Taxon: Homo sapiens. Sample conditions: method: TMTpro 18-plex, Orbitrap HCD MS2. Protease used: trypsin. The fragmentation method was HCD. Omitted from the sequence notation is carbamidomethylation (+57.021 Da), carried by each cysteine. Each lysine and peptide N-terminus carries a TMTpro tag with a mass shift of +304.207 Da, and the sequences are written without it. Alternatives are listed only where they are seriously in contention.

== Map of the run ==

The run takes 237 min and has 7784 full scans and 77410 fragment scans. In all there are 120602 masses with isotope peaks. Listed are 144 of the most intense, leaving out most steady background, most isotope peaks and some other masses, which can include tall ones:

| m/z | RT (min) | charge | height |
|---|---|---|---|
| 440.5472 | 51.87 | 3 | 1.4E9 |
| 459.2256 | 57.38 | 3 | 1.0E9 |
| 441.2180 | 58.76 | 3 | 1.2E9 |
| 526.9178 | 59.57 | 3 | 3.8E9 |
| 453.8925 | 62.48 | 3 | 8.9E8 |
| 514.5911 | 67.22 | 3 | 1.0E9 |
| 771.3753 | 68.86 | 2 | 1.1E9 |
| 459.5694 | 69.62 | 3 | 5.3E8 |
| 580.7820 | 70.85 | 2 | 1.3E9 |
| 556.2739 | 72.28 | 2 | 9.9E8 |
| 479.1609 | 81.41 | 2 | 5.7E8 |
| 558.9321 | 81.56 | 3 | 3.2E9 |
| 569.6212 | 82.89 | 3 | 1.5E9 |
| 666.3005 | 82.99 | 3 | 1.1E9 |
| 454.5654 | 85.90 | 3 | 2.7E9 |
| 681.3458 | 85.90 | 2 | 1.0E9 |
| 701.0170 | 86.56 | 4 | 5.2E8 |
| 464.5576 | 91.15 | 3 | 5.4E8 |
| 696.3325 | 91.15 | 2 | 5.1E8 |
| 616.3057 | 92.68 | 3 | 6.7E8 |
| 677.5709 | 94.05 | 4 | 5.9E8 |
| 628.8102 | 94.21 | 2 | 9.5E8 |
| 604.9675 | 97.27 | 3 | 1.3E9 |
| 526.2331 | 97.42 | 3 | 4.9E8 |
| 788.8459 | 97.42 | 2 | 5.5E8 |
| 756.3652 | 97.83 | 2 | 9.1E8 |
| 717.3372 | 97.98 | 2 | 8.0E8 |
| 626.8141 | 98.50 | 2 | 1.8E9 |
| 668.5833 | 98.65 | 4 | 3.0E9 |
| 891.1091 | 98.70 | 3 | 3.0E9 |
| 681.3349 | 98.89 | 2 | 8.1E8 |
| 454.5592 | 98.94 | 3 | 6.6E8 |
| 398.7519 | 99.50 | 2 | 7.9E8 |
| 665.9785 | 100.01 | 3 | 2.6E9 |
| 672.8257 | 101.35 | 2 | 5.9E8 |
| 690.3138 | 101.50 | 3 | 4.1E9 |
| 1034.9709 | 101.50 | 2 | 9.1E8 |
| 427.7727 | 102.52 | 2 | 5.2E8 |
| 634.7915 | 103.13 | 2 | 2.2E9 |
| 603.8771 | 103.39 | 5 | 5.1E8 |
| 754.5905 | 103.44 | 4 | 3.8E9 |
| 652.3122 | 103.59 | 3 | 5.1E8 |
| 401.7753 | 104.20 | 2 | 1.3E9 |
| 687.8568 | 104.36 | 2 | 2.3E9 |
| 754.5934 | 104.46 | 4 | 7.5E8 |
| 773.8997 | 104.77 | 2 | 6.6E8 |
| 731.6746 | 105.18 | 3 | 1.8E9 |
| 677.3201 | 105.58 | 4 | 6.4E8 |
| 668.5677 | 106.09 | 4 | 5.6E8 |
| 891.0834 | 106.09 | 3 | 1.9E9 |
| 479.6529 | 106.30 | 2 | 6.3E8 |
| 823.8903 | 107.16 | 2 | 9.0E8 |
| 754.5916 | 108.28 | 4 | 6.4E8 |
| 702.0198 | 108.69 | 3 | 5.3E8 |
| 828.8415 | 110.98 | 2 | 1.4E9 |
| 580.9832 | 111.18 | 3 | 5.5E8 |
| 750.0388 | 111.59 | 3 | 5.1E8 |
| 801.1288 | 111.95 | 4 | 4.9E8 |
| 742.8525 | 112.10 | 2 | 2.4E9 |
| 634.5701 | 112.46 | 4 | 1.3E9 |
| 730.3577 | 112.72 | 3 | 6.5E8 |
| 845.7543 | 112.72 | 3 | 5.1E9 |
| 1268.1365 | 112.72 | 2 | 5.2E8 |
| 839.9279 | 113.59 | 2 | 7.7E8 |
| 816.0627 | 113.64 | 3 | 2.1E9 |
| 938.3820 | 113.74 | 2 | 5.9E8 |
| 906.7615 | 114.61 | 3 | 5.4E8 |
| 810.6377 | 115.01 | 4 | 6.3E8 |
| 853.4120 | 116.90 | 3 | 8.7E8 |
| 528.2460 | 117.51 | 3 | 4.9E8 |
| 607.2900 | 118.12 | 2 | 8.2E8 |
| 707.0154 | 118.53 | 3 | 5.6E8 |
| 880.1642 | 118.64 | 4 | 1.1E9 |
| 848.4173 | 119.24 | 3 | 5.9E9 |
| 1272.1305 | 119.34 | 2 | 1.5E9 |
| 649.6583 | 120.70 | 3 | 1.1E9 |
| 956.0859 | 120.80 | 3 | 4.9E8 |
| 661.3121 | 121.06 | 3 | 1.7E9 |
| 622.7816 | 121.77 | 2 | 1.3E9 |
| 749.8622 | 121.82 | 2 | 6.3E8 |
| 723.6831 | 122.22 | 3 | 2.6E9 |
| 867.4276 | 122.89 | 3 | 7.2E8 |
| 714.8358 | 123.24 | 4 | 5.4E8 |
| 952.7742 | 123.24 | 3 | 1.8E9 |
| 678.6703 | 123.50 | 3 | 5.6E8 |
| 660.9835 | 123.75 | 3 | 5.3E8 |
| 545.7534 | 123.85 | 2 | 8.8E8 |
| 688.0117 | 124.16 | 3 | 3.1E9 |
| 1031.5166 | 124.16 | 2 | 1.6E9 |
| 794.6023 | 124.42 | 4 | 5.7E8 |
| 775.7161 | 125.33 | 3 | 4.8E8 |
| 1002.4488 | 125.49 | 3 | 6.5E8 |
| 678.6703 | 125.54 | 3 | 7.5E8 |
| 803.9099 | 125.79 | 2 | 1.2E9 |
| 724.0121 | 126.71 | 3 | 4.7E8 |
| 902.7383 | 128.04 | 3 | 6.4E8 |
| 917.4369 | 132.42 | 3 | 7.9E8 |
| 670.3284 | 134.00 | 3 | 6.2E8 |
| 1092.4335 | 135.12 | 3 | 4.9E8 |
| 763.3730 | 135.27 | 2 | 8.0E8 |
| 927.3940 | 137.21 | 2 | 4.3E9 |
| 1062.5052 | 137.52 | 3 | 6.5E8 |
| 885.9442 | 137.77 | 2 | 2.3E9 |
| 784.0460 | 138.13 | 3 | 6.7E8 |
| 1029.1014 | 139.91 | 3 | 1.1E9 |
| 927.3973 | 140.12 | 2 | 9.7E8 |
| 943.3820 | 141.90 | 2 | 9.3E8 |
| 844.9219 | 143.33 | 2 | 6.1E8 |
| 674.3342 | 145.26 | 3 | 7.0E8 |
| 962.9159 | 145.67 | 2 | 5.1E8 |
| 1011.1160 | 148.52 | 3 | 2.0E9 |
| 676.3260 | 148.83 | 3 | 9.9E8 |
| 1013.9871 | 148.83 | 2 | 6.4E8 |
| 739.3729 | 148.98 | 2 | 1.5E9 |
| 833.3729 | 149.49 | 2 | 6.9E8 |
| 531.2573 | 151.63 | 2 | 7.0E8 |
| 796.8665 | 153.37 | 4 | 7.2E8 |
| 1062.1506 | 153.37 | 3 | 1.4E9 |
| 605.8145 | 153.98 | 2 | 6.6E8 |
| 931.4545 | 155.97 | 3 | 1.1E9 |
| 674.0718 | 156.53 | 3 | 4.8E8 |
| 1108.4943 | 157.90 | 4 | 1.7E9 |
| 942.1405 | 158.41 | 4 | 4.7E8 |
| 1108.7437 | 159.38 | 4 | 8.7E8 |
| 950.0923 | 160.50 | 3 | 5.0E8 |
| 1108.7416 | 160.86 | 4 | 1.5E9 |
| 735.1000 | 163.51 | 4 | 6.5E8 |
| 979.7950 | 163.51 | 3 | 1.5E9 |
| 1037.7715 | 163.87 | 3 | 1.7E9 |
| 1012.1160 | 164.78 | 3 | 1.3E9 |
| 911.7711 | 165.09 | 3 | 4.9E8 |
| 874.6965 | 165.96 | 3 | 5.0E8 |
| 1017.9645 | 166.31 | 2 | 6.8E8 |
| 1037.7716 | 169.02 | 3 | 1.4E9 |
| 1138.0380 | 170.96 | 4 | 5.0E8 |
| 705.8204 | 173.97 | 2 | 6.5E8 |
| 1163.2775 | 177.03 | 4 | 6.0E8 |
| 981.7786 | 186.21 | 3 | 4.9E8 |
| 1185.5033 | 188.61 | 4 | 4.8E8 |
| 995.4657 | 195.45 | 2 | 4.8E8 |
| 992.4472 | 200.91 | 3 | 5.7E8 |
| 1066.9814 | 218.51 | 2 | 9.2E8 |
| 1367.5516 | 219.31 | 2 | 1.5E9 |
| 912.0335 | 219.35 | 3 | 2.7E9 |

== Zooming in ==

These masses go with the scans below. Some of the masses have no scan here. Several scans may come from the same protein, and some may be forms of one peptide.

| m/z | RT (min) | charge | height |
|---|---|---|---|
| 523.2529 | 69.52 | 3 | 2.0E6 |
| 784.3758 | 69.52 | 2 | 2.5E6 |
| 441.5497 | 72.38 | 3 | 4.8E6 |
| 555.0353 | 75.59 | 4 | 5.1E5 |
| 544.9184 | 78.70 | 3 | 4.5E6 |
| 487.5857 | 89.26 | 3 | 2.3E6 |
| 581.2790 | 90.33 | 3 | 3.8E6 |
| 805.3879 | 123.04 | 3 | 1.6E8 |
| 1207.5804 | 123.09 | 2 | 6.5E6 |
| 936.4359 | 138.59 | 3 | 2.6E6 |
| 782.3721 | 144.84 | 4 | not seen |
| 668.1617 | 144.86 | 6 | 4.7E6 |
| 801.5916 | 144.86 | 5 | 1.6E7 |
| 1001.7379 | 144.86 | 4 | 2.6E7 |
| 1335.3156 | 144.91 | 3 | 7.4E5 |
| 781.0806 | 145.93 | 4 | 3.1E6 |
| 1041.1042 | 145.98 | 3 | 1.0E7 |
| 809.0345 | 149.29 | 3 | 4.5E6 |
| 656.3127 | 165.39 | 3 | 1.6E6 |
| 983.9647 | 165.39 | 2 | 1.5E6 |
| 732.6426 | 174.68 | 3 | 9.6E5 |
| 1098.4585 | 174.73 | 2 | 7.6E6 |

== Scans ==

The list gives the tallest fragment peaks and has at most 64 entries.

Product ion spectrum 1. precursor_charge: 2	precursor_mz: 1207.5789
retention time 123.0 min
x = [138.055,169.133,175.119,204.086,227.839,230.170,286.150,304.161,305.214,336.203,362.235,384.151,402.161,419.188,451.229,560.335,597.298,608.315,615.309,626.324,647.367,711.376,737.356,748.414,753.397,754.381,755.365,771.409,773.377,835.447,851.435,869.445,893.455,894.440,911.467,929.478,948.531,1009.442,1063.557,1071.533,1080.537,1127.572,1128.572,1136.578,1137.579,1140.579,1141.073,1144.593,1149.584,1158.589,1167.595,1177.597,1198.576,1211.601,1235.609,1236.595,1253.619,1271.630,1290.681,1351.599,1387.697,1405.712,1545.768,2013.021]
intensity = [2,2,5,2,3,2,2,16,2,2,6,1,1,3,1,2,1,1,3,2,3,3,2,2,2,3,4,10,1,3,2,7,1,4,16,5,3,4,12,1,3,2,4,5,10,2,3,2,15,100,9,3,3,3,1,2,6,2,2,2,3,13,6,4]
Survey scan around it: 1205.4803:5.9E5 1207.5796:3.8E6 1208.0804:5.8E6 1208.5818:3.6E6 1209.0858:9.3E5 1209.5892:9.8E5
Sequence: GPTSTSIDNIDGT(ph)PVRDER 0.99
Labelled peaks: 175.12 y1, 286.15 y2-H2O, 304.16 y2, 305.21 whole tag, 362.24 b1, 402.16 y3-NH3, 419.19 y3, 560.34 b3, 597.30 int PVRDE, 647.37 b4, 748.41 b5, 753.40 y6-H2O, 754.38 y6-NH3, 771.41 y6, 835.45 b6, 911.47 y8-H3PO4, 948.53 b7, 1009.44 y8, 1063.56 b8, 1071.53 b18-H3PO4++, 1158.59 p-H3PO4++, 1177.60 b9, 1198.58 p-H2O++, 1253.62 y11-H3PO4, 1290.68 b10, 1351.60 y11, 1387.70 b11-H2O, 1405.71 b11, 1545.77 b13-H3PO4, 2013.02 b17-H3PO4

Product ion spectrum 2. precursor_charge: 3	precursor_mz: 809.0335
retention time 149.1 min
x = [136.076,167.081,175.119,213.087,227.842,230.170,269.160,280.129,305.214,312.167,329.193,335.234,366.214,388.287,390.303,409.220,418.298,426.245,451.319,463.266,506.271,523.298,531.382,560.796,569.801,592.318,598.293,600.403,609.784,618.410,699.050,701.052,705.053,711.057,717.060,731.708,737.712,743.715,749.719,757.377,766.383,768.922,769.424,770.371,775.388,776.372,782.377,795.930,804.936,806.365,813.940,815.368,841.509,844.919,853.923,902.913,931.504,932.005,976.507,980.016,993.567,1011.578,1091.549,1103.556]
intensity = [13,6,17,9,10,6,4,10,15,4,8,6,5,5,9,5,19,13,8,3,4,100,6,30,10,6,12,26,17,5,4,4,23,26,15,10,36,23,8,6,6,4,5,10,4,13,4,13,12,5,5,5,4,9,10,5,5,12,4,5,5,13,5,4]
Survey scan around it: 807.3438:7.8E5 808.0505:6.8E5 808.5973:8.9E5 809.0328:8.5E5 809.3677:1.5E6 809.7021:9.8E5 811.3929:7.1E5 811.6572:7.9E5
Sequence: IIS(ph)PGSST(ph)PSSTRS(ph)PPPGR 0.60; else IIS(ph)PGSS(ph)TPSSTRS(ph)PPPGR 0.15; else IISPGS(ph)ST(ph)PSSTRS(ph)PPPGR 0.10; else something unlisted 0.15
Labelled peaks, assuming the first: 175.12 y1, 305.21 whole tag, 312.17 y3-NH3, 329.19 y3, 390.30 a1, 409.22 y4-NH3, 418.30 b1, 426.25 y4, 506.27 y5-NH3, 523.30 y5, 531.38 b2, 560.80 y11-H3PO4++, 592.32 y6-H3PO4, 600.40 b3-H3PO4, 609.78 y11++, 776.37 p-H3PO4+++, 815.37 y16-H3PO4++, 841.51 b6-H3PO4, 902.91 b14-H3PO4++

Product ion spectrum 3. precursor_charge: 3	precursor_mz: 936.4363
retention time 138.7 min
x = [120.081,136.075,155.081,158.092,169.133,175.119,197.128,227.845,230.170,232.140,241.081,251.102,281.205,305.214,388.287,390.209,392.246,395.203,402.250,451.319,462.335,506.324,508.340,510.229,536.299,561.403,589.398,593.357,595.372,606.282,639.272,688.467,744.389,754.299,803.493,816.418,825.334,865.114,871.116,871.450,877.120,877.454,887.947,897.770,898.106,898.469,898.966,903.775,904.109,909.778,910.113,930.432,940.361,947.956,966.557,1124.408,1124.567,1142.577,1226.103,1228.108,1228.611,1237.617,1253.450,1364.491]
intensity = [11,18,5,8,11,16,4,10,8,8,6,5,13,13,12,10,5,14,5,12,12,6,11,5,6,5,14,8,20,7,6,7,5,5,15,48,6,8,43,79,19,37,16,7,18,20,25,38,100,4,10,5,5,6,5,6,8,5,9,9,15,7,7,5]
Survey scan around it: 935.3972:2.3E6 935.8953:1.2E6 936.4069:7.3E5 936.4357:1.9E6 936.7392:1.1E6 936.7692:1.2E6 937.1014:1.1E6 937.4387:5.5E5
Sequence: SSGPS(ph)LAGTAESRPQT(ph)PLSEASGR 0.45; else SSGPS(ph)LAGTAES(ph)RPQTPLSEASGR 0.20; else SSGPS(ph)LAGT(ph)AESRPQTPLSEASGR 0.15; else something unlisted 0.20
Labelled peaks, assuming the first: 158.09 y1-NH3, 175.12 y1, 232.14 y2, 305.21 whole tag, 390.21 y4, 392.25 b1, 536.30 b3, 606.28 y6, 744.39 b13-H3PO4++, 816.42 y8, 903.78 p-H3PO4+++, 904.11 p-H3PO4+++ isotope, 930.43 p-H2O+++, 1124.57 y11-H3PO4

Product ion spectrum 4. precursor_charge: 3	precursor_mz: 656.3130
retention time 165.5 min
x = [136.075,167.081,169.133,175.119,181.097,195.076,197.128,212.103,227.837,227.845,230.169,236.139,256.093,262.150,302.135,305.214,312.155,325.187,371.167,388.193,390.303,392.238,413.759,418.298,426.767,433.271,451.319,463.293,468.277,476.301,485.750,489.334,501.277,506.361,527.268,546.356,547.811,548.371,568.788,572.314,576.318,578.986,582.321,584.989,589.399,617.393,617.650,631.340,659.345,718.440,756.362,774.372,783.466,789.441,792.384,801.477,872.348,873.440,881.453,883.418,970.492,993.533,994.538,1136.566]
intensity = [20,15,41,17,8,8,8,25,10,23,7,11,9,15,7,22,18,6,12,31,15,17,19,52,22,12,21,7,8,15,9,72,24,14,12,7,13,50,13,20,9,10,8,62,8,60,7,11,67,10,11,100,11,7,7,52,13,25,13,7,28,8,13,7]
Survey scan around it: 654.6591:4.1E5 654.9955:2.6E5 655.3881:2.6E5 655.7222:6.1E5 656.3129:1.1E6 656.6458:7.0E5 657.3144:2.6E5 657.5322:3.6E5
Sequence: LAQTT(ph)PVDSALGS(ph)SR 0.95
Labelled peaks: 169.13 int PV-CO, 175.12 y1, 197.13 int PV, 262.15 y2, 302.14 int VDS, 305.21 whole tag, 312.16 int PVD, 388.19 y4-H3PO4, 390.30 a1, 418.30 b1, 485.75 y10-H3PO4++, 489.33 b2, 501.28 y5-H3PO4, 572.31 y6-H3PO4, 589.40 a3, 617.39 b3, 659.35 y7-H3PO4, 718.44 b4, 774.37 y8-H3PO4, 801.48 b5-H3PO4, 872.35 y8, 873.44 y9-H3PO4, 970.49 y10-H3PO4

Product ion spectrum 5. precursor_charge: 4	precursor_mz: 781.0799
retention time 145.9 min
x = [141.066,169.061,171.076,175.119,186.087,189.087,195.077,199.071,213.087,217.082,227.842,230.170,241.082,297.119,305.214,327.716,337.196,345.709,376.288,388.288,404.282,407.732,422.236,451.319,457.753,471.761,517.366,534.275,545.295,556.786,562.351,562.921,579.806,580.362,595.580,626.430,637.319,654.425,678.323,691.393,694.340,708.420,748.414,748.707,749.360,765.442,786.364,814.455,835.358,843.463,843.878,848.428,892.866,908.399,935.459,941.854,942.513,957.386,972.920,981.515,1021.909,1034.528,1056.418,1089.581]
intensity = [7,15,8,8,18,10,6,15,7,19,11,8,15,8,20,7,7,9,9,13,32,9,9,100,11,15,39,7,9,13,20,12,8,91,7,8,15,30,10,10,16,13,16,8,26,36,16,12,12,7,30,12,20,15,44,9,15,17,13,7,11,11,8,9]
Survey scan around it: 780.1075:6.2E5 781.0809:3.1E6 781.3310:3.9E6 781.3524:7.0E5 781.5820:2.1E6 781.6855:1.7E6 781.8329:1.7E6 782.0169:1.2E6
Sequence: VLHCQFS(ph)DNS(ph)DDEESEGQEK 0.99
Labelled peaks: 186.09 int GQ, 189.09 int ES-CO, 199.07 int ES-H2O, 217.08 int ES, 305.21 whole tag, 327.72 b3++, 345.71 y3-H2O++, 376.29 a1, 404.28 b1, 407.73 b4++, 451.32 y1, 471.76 b5++, 517.37 b2, 545.30 b6++, 562.35 y2-H2O, 579.81 b7-H3PO4++, 580.36 y2, 626.43 a3, 637.32 b8-H3PO4++, 654.43 b3, 691.39 y3-NH3, 694.34 b9-H3PO4++, 708.42 y3, 748.41 y4-NH3, 765.44 y4, 814.46 b4, 835.36 b11-H3PO4++, 892.87 b12-H3PO4++, 941.85 b12++, 942.51 b5, 957.39 b13-H3PO4++, 981.52 y6, 1021.91 b14-H3PO4++, 1089.58 b6

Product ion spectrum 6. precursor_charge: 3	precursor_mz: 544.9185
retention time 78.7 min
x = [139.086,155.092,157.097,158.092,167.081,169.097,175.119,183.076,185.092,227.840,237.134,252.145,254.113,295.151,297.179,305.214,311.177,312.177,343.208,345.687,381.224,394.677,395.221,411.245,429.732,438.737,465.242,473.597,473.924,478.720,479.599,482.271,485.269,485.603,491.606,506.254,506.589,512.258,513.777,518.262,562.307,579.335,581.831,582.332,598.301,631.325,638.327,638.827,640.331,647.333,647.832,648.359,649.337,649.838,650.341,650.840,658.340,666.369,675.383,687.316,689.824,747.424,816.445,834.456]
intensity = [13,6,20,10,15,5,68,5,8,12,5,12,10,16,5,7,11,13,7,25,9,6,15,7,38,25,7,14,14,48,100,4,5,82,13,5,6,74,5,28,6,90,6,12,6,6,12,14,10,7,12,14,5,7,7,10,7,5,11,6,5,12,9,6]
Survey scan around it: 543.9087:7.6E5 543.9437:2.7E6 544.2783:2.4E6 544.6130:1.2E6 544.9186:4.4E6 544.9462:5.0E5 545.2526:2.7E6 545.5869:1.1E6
Sequence: CRS(ph)VS(ph)PAVHR 0.99
Labelled peaks: 158.09 y1-NH3, 175.12 y1, 295.15 y2-NH3, 305.21 whole tag, 311.18 b2++, 312.18 y2, 345.69 b3-H3PO4++, 394.68 b3++, 395.22 b4-H3PO4++, 411.25 y3, 465.24 b1, 478.72 b5-H3PO4++, 512.26 p-H3PO4+++, 562.31 y5-NH3, 579.34 y5, 648.36 y6-H3PO4, 747.42 y7-H3PO4

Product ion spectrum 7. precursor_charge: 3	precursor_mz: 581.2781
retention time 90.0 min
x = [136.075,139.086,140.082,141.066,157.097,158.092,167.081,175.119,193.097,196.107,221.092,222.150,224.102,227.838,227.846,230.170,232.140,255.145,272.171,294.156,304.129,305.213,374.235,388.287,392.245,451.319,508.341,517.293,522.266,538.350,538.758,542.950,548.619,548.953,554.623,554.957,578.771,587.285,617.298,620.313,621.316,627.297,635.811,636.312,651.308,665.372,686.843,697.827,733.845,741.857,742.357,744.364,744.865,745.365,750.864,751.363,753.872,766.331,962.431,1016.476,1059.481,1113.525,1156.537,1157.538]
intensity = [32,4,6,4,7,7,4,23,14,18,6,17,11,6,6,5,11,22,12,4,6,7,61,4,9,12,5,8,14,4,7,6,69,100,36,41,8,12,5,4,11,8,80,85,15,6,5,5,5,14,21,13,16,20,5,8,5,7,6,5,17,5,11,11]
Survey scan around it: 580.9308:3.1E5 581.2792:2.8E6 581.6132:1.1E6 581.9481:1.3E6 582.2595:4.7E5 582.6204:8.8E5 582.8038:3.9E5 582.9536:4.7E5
Sequence: S(ph)PPPGRDESYPR 0.99
Labelled peaks: 136.08 imm. Y, 158.09 y1-NH3, 175.12 y1, 255.15 y2-NH3, 272.17 y2, 305.21 whole tag, 522.27 y4, 538.76 y9++, 548.62 p-H3PO4+++, 548.95 p-H3PO4+++ isotope, 578.77 y10-NH3++, 587.29 y10++, 620.31 int PPPGRD, 627.30 y11-NH3++, 635.81 y11++, 636.31 y11++ isotope, 651.31 y5, 686.84 b10-H3PO4++, 745.37 b4-H2O, 766.33 y6, 962.43 y8-NH3, 1059.48 y9-NH3, 1156.54 y10-NH3, 1157.54 y10-NH3 isotope

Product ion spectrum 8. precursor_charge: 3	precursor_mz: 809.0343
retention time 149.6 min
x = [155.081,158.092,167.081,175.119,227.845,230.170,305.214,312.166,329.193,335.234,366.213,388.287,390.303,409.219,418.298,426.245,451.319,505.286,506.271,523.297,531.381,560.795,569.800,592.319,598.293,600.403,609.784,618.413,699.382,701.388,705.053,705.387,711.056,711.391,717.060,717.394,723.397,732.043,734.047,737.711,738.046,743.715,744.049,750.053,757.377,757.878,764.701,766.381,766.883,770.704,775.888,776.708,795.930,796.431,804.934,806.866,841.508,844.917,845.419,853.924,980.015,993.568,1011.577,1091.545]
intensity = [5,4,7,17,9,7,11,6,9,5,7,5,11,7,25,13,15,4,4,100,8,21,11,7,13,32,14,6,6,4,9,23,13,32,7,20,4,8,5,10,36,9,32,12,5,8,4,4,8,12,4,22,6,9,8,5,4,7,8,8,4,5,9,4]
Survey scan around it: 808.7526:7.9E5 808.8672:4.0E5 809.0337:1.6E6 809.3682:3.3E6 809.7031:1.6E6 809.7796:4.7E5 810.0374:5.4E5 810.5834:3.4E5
Sequence: IISPGS(ph)ST(ph)PSSTRS(ph)PPPGR 0.40; else IIS(ph)PGSST(ph)PSSTRS(ph)PPPGR 0.20; else IISPGSS(ph)T(ph)PSSTRS(ph)PPPGR 0.15; else IISPGS(ph)S(ph)TPSSTRS(ph)PPPGR 0.10
Labelled peaks, assuming the first: 158.09 y1-NH3, 175.12 y1, 305.21 whole tag, 312.17 y3-NH3, 329.19 y3, 390.30 a1, 409.22 y4-NH3, 418.30 b1, 426.25 y4, 506.27 y5-NH3, 523.30 y5, 531.38 b2, 560.80 y11-H3PO4++, 592.32 y6-H3PO4, 600.40 b3-H2O, 609.78 y11++, 618.41 b3, 841.51 b6-H3PO4

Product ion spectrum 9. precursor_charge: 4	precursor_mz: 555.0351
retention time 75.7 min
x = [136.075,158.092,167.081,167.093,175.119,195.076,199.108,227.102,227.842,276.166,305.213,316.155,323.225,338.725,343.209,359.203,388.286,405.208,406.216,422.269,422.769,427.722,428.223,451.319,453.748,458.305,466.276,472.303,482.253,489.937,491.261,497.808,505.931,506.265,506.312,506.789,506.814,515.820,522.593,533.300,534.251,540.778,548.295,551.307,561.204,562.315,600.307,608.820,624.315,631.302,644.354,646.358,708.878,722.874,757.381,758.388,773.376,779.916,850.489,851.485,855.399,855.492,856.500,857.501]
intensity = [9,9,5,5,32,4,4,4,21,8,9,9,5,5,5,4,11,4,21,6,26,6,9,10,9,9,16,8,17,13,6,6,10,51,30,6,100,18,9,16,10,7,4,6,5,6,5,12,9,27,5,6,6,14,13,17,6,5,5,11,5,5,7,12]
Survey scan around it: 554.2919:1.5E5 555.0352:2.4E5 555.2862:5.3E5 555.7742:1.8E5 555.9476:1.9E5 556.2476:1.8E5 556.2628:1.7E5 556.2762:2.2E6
Sequence: GRRPSQDDVEAAPEETR 0.99
Labelled peaks: 158.09 y1-NH3, 175.12 y1, 276.17 y2, 305.21 whole tag, 316.16 y5++, 405.21 y3, 406.22 b8+++, 482.25 b10+++, 505.93 b11+++, 534.25 y4, 551.31 b7++, 600.31 b8-NH3++, 608.82 b8++, 631.30 y5, 722.87 b10++, 758.39 b11++, 773.38 y7

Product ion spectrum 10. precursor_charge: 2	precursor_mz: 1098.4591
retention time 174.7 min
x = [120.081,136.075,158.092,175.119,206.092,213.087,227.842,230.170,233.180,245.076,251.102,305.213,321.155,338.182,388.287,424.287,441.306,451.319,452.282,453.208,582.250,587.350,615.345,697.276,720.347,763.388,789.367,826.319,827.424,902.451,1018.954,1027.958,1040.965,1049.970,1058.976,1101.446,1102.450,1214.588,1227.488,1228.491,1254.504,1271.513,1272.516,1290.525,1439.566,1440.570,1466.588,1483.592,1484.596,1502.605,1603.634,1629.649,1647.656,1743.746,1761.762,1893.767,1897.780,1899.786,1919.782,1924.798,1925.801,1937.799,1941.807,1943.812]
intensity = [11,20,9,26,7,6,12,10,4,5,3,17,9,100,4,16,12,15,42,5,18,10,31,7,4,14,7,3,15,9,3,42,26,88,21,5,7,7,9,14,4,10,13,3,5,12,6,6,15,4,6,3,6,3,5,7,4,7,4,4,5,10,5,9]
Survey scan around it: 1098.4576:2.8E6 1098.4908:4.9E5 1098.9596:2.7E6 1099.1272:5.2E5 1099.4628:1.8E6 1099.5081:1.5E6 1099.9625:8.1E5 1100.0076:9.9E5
Sequence: FYPDTS(ph)FQEDEDYR 0.60; else FYPDT(ph)SFQEDEDYR 0.35
Labelled peaks, assuming the first: 120.08 imm. F, 136.08 imm. Y, 158.09 y1-NH3, 175.12 y1, 213.09 int PD, 245.08 int ED, 305.21 whole tag, 321.16 y2-NH3, 338.18 y2, 424.29 a1, 452.28 b1, 453.21 y3, 582.25 y4, 587.35 a2, 615.35 b2, 697.28 y5, 826.32 y6, 827.42 b4, 1101.45 y8, 1102.45 y8 isotope, 1271.51 y10-H3PO4, 1272.52 y10-H3PO4 isotope, 1483.59 y12-H3PO4

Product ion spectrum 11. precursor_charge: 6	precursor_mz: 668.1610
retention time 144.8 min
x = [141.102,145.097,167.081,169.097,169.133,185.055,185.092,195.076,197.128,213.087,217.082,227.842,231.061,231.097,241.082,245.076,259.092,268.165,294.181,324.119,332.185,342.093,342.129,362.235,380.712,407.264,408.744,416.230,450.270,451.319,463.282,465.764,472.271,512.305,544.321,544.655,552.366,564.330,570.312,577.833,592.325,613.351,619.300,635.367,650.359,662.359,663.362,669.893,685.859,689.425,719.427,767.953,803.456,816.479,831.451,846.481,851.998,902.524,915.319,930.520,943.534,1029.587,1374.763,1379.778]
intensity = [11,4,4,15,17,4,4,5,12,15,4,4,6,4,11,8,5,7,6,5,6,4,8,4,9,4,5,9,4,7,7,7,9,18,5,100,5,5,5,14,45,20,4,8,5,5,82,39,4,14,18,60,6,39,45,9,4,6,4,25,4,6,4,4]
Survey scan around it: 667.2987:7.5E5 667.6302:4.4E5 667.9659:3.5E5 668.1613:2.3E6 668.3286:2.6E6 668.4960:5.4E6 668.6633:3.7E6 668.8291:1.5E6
Sequence: GTEAPAVVT(ph)EEEDDDEETAPPVIAPRPDHTK 0.95
Labelled peaks: 141.10 int AP-CO, 169.10 int AP, 169.13 int PV-CO, 185.09 int PD-CO, 197.13 int PV, 213.09 int PD, 217.08 int ED-CO, 231.06 int DD, 231.10 int TE, 241.08 int EE-H2O, 245.08 int ED, 259.09 int EE, 268.17 int PAV, 294.18 int PPV, 362.24 b1, 407.26 int PPVI, 451.32 y1, 463.28 b2, 512.31 y11+++, 544.66 y12+++, 552.37 y2, 564.33 a3, 577.83 y7++, 592.33 b3, 613.35 y8++, 635.37 a4, 663.36 b4, 669.89 y9++, 689.43 y3, 719.43 y10++, 767.95 y11++, 803.46 a6, 816.48 y12++, 831.45 b6, 852.00 y13++, 902.52 y14++, 930.52 b7, 1029.59 b8

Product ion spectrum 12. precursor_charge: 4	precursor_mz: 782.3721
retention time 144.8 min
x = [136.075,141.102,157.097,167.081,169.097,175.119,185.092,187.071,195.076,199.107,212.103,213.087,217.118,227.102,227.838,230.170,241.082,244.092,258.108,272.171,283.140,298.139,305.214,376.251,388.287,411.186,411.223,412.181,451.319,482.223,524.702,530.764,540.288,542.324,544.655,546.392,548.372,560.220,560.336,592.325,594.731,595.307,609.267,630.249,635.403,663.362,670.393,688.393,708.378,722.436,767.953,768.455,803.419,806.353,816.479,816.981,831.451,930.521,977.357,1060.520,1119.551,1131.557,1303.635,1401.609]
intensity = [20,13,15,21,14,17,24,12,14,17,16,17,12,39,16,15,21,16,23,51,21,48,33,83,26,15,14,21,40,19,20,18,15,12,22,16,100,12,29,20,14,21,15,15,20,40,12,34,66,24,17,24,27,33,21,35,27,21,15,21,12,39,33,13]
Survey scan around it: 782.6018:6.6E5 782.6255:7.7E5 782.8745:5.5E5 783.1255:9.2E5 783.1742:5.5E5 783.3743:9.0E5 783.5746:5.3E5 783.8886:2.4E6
Sequence: APSQDQEAPSPEALPSPGQEPAAGAS(ph)PR 0.90
Labelled peaks: 175.12 y1, 272.17 y2, 283.14 int PGQ, 298.14 int EAP, 305.21 whole tag, 376.25 b1, 411.19 int PSPE, 411.22 int PEAL, 412.18 int PGQE, 482.22 int PSPEA, 540.29 y6-H3PO4, 542.32 b3-H2O, 560.34 b3, 595.31 int PSPEAL, 609.27 y12++, 688.39 b4, 708.38 y8-H3PO4, 803.42 b5, 806.35 y8, 1060.52 b7, 1119.55 y12-H3PO4, 1131.56 b8, 1303.64 y14-H3PO4, 1401.61 y14

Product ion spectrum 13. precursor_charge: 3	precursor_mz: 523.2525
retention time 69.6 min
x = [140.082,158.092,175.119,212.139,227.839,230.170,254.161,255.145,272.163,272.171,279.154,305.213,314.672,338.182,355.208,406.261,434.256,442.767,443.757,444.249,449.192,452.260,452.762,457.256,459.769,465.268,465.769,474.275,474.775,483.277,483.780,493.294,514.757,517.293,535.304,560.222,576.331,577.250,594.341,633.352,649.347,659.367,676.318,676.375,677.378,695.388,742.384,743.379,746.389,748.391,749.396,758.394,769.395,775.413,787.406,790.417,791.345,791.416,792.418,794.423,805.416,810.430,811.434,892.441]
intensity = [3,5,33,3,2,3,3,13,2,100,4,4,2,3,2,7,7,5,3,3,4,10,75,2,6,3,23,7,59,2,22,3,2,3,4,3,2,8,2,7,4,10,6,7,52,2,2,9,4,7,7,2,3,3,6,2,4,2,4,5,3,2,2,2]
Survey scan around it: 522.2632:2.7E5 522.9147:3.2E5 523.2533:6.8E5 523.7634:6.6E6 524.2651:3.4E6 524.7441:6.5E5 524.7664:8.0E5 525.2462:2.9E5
Sequence: ETNQDVQCNR 0.90
Labelled peaks: 158.09 y1-NH3, 175.12 y1, 305.21 whole tag, 406.26 a1, 434.26 b1, 449.19 y3, 517.29 b2-H2O, 535.30 b2, 560.22 y4-NH3, 577.25 y4, 649.35 b3, 676.32 y5, 791.35 y6

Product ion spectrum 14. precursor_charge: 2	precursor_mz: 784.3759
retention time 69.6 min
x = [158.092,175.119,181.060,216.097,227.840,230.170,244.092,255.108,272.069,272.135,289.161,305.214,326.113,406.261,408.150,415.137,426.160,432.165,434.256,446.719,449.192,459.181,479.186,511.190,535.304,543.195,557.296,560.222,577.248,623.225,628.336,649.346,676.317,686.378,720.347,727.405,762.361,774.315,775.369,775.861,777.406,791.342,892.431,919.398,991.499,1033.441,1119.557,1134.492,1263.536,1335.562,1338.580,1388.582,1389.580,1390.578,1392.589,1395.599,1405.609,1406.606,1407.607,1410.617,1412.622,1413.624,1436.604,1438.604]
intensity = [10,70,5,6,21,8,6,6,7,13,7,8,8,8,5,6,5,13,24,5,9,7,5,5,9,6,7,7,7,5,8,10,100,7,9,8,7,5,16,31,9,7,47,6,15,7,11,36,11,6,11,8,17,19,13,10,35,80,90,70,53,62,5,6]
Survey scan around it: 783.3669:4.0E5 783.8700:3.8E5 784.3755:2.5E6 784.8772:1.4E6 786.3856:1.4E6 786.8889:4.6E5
Same neutral mass as scan 13, at another charge and at about the same time. Shared peaks include that scan's b1, b2, b3, y1, y3, y4, y5 and y6.
Sequence: ETNQDVQCNR 0.99
Labelled peaks: 158.09 y1-NH3, 175.12 y1, 216.10 int TN, 244.09 int QD, 272.14 y2-NH3, 289.16 y2, 305.21 whole tag, 406.26 a1, 432.17 y3-NH3, 434.26 b1, 449.19 y3, 459.18 int TNQD, 535.30 b2, 560.22 y4-NH3, 577.25 y4, 649.35 b3, 676.32 y5, 774.32 y6-NH3, 775.37 p-H2O++, 775.86 p-NH3++, 777.41 b4, 791.34 y6, 892.43 b5, 919.40 y7, 991.50 b6, 1033.44 y8, 1119.56 b7, 1134.49 y9

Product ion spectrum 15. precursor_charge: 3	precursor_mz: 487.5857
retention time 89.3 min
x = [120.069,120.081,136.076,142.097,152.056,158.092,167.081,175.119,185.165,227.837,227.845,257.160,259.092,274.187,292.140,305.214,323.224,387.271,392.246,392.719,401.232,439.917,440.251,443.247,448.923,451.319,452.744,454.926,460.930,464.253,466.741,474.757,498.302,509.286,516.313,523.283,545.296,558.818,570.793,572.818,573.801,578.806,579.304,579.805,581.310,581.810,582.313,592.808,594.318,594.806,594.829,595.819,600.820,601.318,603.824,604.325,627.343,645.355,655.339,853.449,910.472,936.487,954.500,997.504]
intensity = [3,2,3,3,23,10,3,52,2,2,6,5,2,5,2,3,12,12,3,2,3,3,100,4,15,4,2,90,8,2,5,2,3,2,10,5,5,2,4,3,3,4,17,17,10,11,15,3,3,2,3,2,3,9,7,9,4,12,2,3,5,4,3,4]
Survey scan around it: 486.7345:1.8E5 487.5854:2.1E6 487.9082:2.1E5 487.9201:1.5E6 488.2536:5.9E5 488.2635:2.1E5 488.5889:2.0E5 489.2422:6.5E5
Sequence: STS(ph)REELVR 0.60; else ST(ph)SREELVR 0.30; else S(ph)TSREELVR 0.10
Labelled peaks, assuming the first: 158.09 y1-NH3, 175.12 y1, 257.16 y2-NH3, 274.19 y2, 305.21 whole tag, 387.27 y3, 392.25 b1, 392.72 y6-NH3++, 401.23 y6++, 454.93 p-H3PO4+++, 498.30 y4-H2O, 516.31 y4, 545.30 b7-H3PO4++, 594.83 b8-H3PO4++, 627.34 y5-H2O, 645.36 y5

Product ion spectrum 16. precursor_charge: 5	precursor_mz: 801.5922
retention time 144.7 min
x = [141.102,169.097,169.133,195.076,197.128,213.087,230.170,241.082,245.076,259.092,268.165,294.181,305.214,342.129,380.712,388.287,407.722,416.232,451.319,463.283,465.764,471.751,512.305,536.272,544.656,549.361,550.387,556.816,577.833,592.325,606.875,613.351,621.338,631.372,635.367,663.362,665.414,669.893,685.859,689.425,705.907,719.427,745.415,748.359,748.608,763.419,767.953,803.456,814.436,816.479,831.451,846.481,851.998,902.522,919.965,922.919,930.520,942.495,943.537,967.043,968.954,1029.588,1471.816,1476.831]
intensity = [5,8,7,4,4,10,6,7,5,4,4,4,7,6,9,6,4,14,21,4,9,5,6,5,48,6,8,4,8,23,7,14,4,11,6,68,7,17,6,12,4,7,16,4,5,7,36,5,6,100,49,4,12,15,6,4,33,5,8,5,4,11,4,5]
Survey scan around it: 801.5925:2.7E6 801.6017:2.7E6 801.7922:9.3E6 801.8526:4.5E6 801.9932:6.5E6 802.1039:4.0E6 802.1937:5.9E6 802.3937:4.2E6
The same neutral mass as scan 11, at another charge and at about the same time. The peaks in common include scan 11's y9++, y10++, y11++, y11+++, y12++, y12+++, y13++ and y14++.
Sequence: GTEAPAVVT(ph)EEEDDDEETAPPVIAPRPDHTK 0.99
Labelled peaks: 141.10 int AP-CO, 169.10 int AP, 169.13 int PV-CO, 197.13 int PV, 213.09 int PD, 241.08 int EE-H2O, 245.08 int ED, 259.09 int EE, 268.17 int PAV, 294.18 int PPV, 305.21 whole tag, 451.32 y1, 463.28 b2, 512.31 y11+++, 544.66 y12+++, 577.83 y7++, 592.33 b3, 613.35 y8++, 635.37 a4, 663.36 b4, 669.89 y9++, 689.43 y3, 719.43 y10++, 767.95 y11++, 803.46 a6, 816.48 y12++, 831.45 b6, 852.00 y13++, 902.52 y14++, 930.52 b7, 967.04 y15++, 1029.59 b8

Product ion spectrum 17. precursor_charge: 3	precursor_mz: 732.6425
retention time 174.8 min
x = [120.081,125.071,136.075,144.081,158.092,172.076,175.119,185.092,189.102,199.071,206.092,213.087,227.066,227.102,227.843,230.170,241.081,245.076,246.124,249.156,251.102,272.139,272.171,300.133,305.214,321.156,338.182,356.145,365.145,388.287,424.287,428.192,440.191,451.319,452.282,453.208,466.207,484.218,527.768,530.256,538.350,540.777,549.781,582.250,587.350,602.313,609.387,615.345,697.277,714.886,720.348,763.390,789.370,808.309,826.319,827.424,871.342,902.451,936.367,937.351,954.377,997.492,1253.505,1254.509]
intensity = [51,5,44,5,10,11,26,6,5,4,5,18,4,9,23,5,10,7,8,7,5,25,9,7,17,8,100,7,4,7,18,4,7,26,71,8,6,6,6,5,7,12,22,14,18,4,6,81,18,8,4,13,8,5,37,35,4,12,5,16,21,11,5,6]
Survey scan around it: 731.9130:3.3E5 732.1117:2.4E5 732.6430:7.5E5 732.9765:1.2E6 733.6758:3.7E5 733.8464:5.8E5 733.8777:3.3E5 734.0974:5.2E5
Sequence: FYPDTS(ph)FQEDEDYR 0.65; else FYPDT(ph)SFQEDEDYR 0.30
Labelled peaks, assuming the first: 120.08 imm. F, 136.08 imm. Y, 158.09 y1-NH3, 175.12 y1, 185.09 int PD-CO, 213.09 int PD, 227.07 int ED-H2O, 245.08 int ED, 305.21 whole tag, 321.16 y2-NH3, 338.18 y2, 424.29 a1, 452.28 b1, 453.21 y3, 582.25 y4, 587.35 a2, 615.35 b2, 697.28 y5, 808.31 y6-H2O, 826.32 y6, 827.42 b4, 936.37 y7-H2O, 937.35 y7-NH3, 954.38 y7, 997.49 b6-H3PO4

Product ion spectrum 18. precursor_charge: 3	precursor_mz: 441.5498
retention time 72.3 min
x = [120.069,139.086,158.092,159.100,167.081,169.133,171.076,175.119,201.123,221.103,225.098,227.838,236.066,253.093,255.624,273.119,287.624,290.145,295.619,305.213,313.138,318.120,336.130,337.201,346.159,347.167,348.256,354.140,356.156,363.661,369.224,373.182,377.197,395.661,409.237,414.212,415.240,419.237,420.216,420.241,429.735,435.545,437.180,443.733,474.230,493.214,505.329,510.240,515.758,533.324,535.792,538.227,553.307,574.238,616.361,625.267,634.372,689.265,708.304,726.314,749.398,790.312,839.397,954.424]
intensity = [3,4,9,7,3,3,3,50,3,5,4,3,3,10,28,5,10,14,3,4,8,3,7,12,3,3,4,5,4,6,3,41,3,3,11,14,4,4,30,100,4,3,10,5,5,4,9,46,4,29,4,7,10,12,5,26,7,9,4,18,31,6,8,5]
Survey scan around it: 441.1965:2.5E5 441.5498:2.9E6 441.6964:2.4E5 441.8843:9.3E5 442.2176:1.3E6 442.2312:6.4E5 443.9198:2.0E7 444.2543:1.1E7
Sequence: DITDHM(ox)DR 0.99
Labelled peaks: 158.09 y1-NH3, 175.12 y1, 225.10 int DH-CO, 253.09 int DH, 255.62 y4-CH4SO++, 273.12 y2-NH3, 287.62 y4++, 290.15 y2, 305.21 whole tag, 336.13 y5-H2O++, 354.14 int TDH, 363.66 y6-CH4SO++, 373.18 y3-CH4SO, 395.66 y6++, 420.22 p-CH4SO+++, 420.24 b1, 435.55 p-H2O+++, 437.18 y3, 443.73 b5++, 505.33 a2, 510.24 y4-CH4SO, 533.32 b2, 574.24 y4, 616.36 b3-H2O, 625.27 y5-CH4SO, 634.37 b3, 689.27 y5, 726.31 y6-CH4SO, 749.40 b4, 790.31 y6, 839.40 y7-CH4SO

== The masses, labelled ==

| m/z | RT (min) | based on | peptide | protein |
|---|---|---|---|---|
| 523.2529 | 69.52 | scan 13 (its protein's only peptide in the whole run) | ETNQDVQCNR | ESCO1 (rests on one peptide) |
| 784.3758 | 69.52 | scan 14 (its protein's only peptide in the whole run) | ETNQDVQCNR | ESCO1 (rests on one peptide) |
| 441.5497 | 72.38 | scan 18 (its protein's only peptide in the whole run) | DITDHM(ox)DR | NOTCH1 (or a close relative) (rests on one peptide) |
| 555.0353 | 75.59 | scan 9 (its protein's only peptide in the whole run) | GRRPSQDDVEAAPEETR | RECQL4 (rests on one peptide) |
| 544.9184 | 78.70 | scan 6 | CRS(ph)VS(ph)PAVHR | RFX7 |
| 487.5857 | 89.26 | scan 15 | STS(ph)REELVR (site uncertain) | SPEG |
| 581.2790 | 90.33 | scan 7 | S(ph)PPPGRDESYPR | RPRD2 |
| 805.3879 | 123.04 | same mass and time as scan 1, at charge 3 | GPTSTSIDNIDGT(ph)PVRDER | RPRD2 |
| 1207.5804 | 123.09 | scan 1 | GPTSTSIDNIDGT(ph)PVRDER | RPRD2 |
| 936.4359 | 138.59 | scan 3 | SSGPS(ph)LAGTAESRPQT(ph)PLSEASGR (only a guess) | SPEG, if the peptide is right |
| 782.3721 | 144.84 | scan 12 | APSQDQEAPSPEALPSPGQEPAAGAS(ph)PR | SPEG |
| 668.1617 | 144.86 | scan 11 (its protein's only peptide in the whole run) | GTEAPAVVT(ph)EEEDDDEETAPPVIAPRPDHTK | PAK2 (rests on one peptide) |
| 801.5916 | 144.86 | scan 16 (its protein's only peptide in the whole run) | GTEAPAVVT(ph)EEEDDDEETAPPVIAPRPDHTK | PAK2 (rests on one peptide) |
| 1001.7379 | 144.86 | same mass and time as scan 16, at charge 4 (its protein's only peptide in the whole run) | GTEAPAVVT(ph)EEEDDDEETAPPVIAPRPDHTK | PAK2 (rests on one peptide) |
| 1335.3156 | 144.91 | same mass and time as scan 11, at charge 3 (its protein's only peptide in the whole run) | GTEAPAVVT(ph)EEEDDDEETAPPVIAPRPDHTK | PAK2 (rests on one peptide) |
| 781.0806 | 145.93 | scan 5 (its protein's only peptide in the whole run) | VLHCQFS(ph)DNS(ph)DDEESEGQEK | KIF27 (rests on one peptide) |
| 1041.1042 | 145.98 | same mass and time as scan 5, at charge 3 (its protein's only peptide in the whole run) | VLHCQFS(ph)DNS(ph)DDEESEGQEK | KIF27 (rests on one peptide) |
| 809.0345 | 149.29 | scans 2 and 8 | IIS(ph)PGSST(ph)PSSTRS(ph)PPPGR (uncertain) | RPRD2, if the peptide is right |
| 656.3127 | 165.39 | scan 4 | LAQTT(ph)PVDSALGS(ph)SR | RFX7 |
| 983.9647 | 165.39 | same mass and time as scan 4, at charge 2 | LAQTT(ph)PVDSALGS(ph)SR | RFX7 |
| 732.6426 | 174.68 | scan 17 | FYPDTS(ph)FQEDEDYR (site uncertain) | RPRD2 |
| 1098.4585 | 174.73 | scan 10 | FYPDTS(ph)FQEDEDYR (site uncertain) | RPRD2 |

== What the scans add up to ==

- Scans 1, 7, 8, 10 and 17: 4 peptides of Regulation of nuclear pre-mRNA domain-containing protein 2 (RPRD2, Q5VT52). These scans cover residues 711-729, 756-780 and 821-834 of its 1461 residues. Scan 2 may belong here too.
- Scans 4 and 6: 2 peptides of DNA-binding protein RFX7 (RFX7, Q2KHR2). These scans cover residues 984-998 and 1164-1173 of its 1460 residues.
- Scans 12 and 15: 2 peptides of Striated muscle preferentially expressed protein kinase (SPEG, Q15772). These scans cover residues 504-512 and 1979-2006 of its 3267 residues. Scan 3 may belong here too.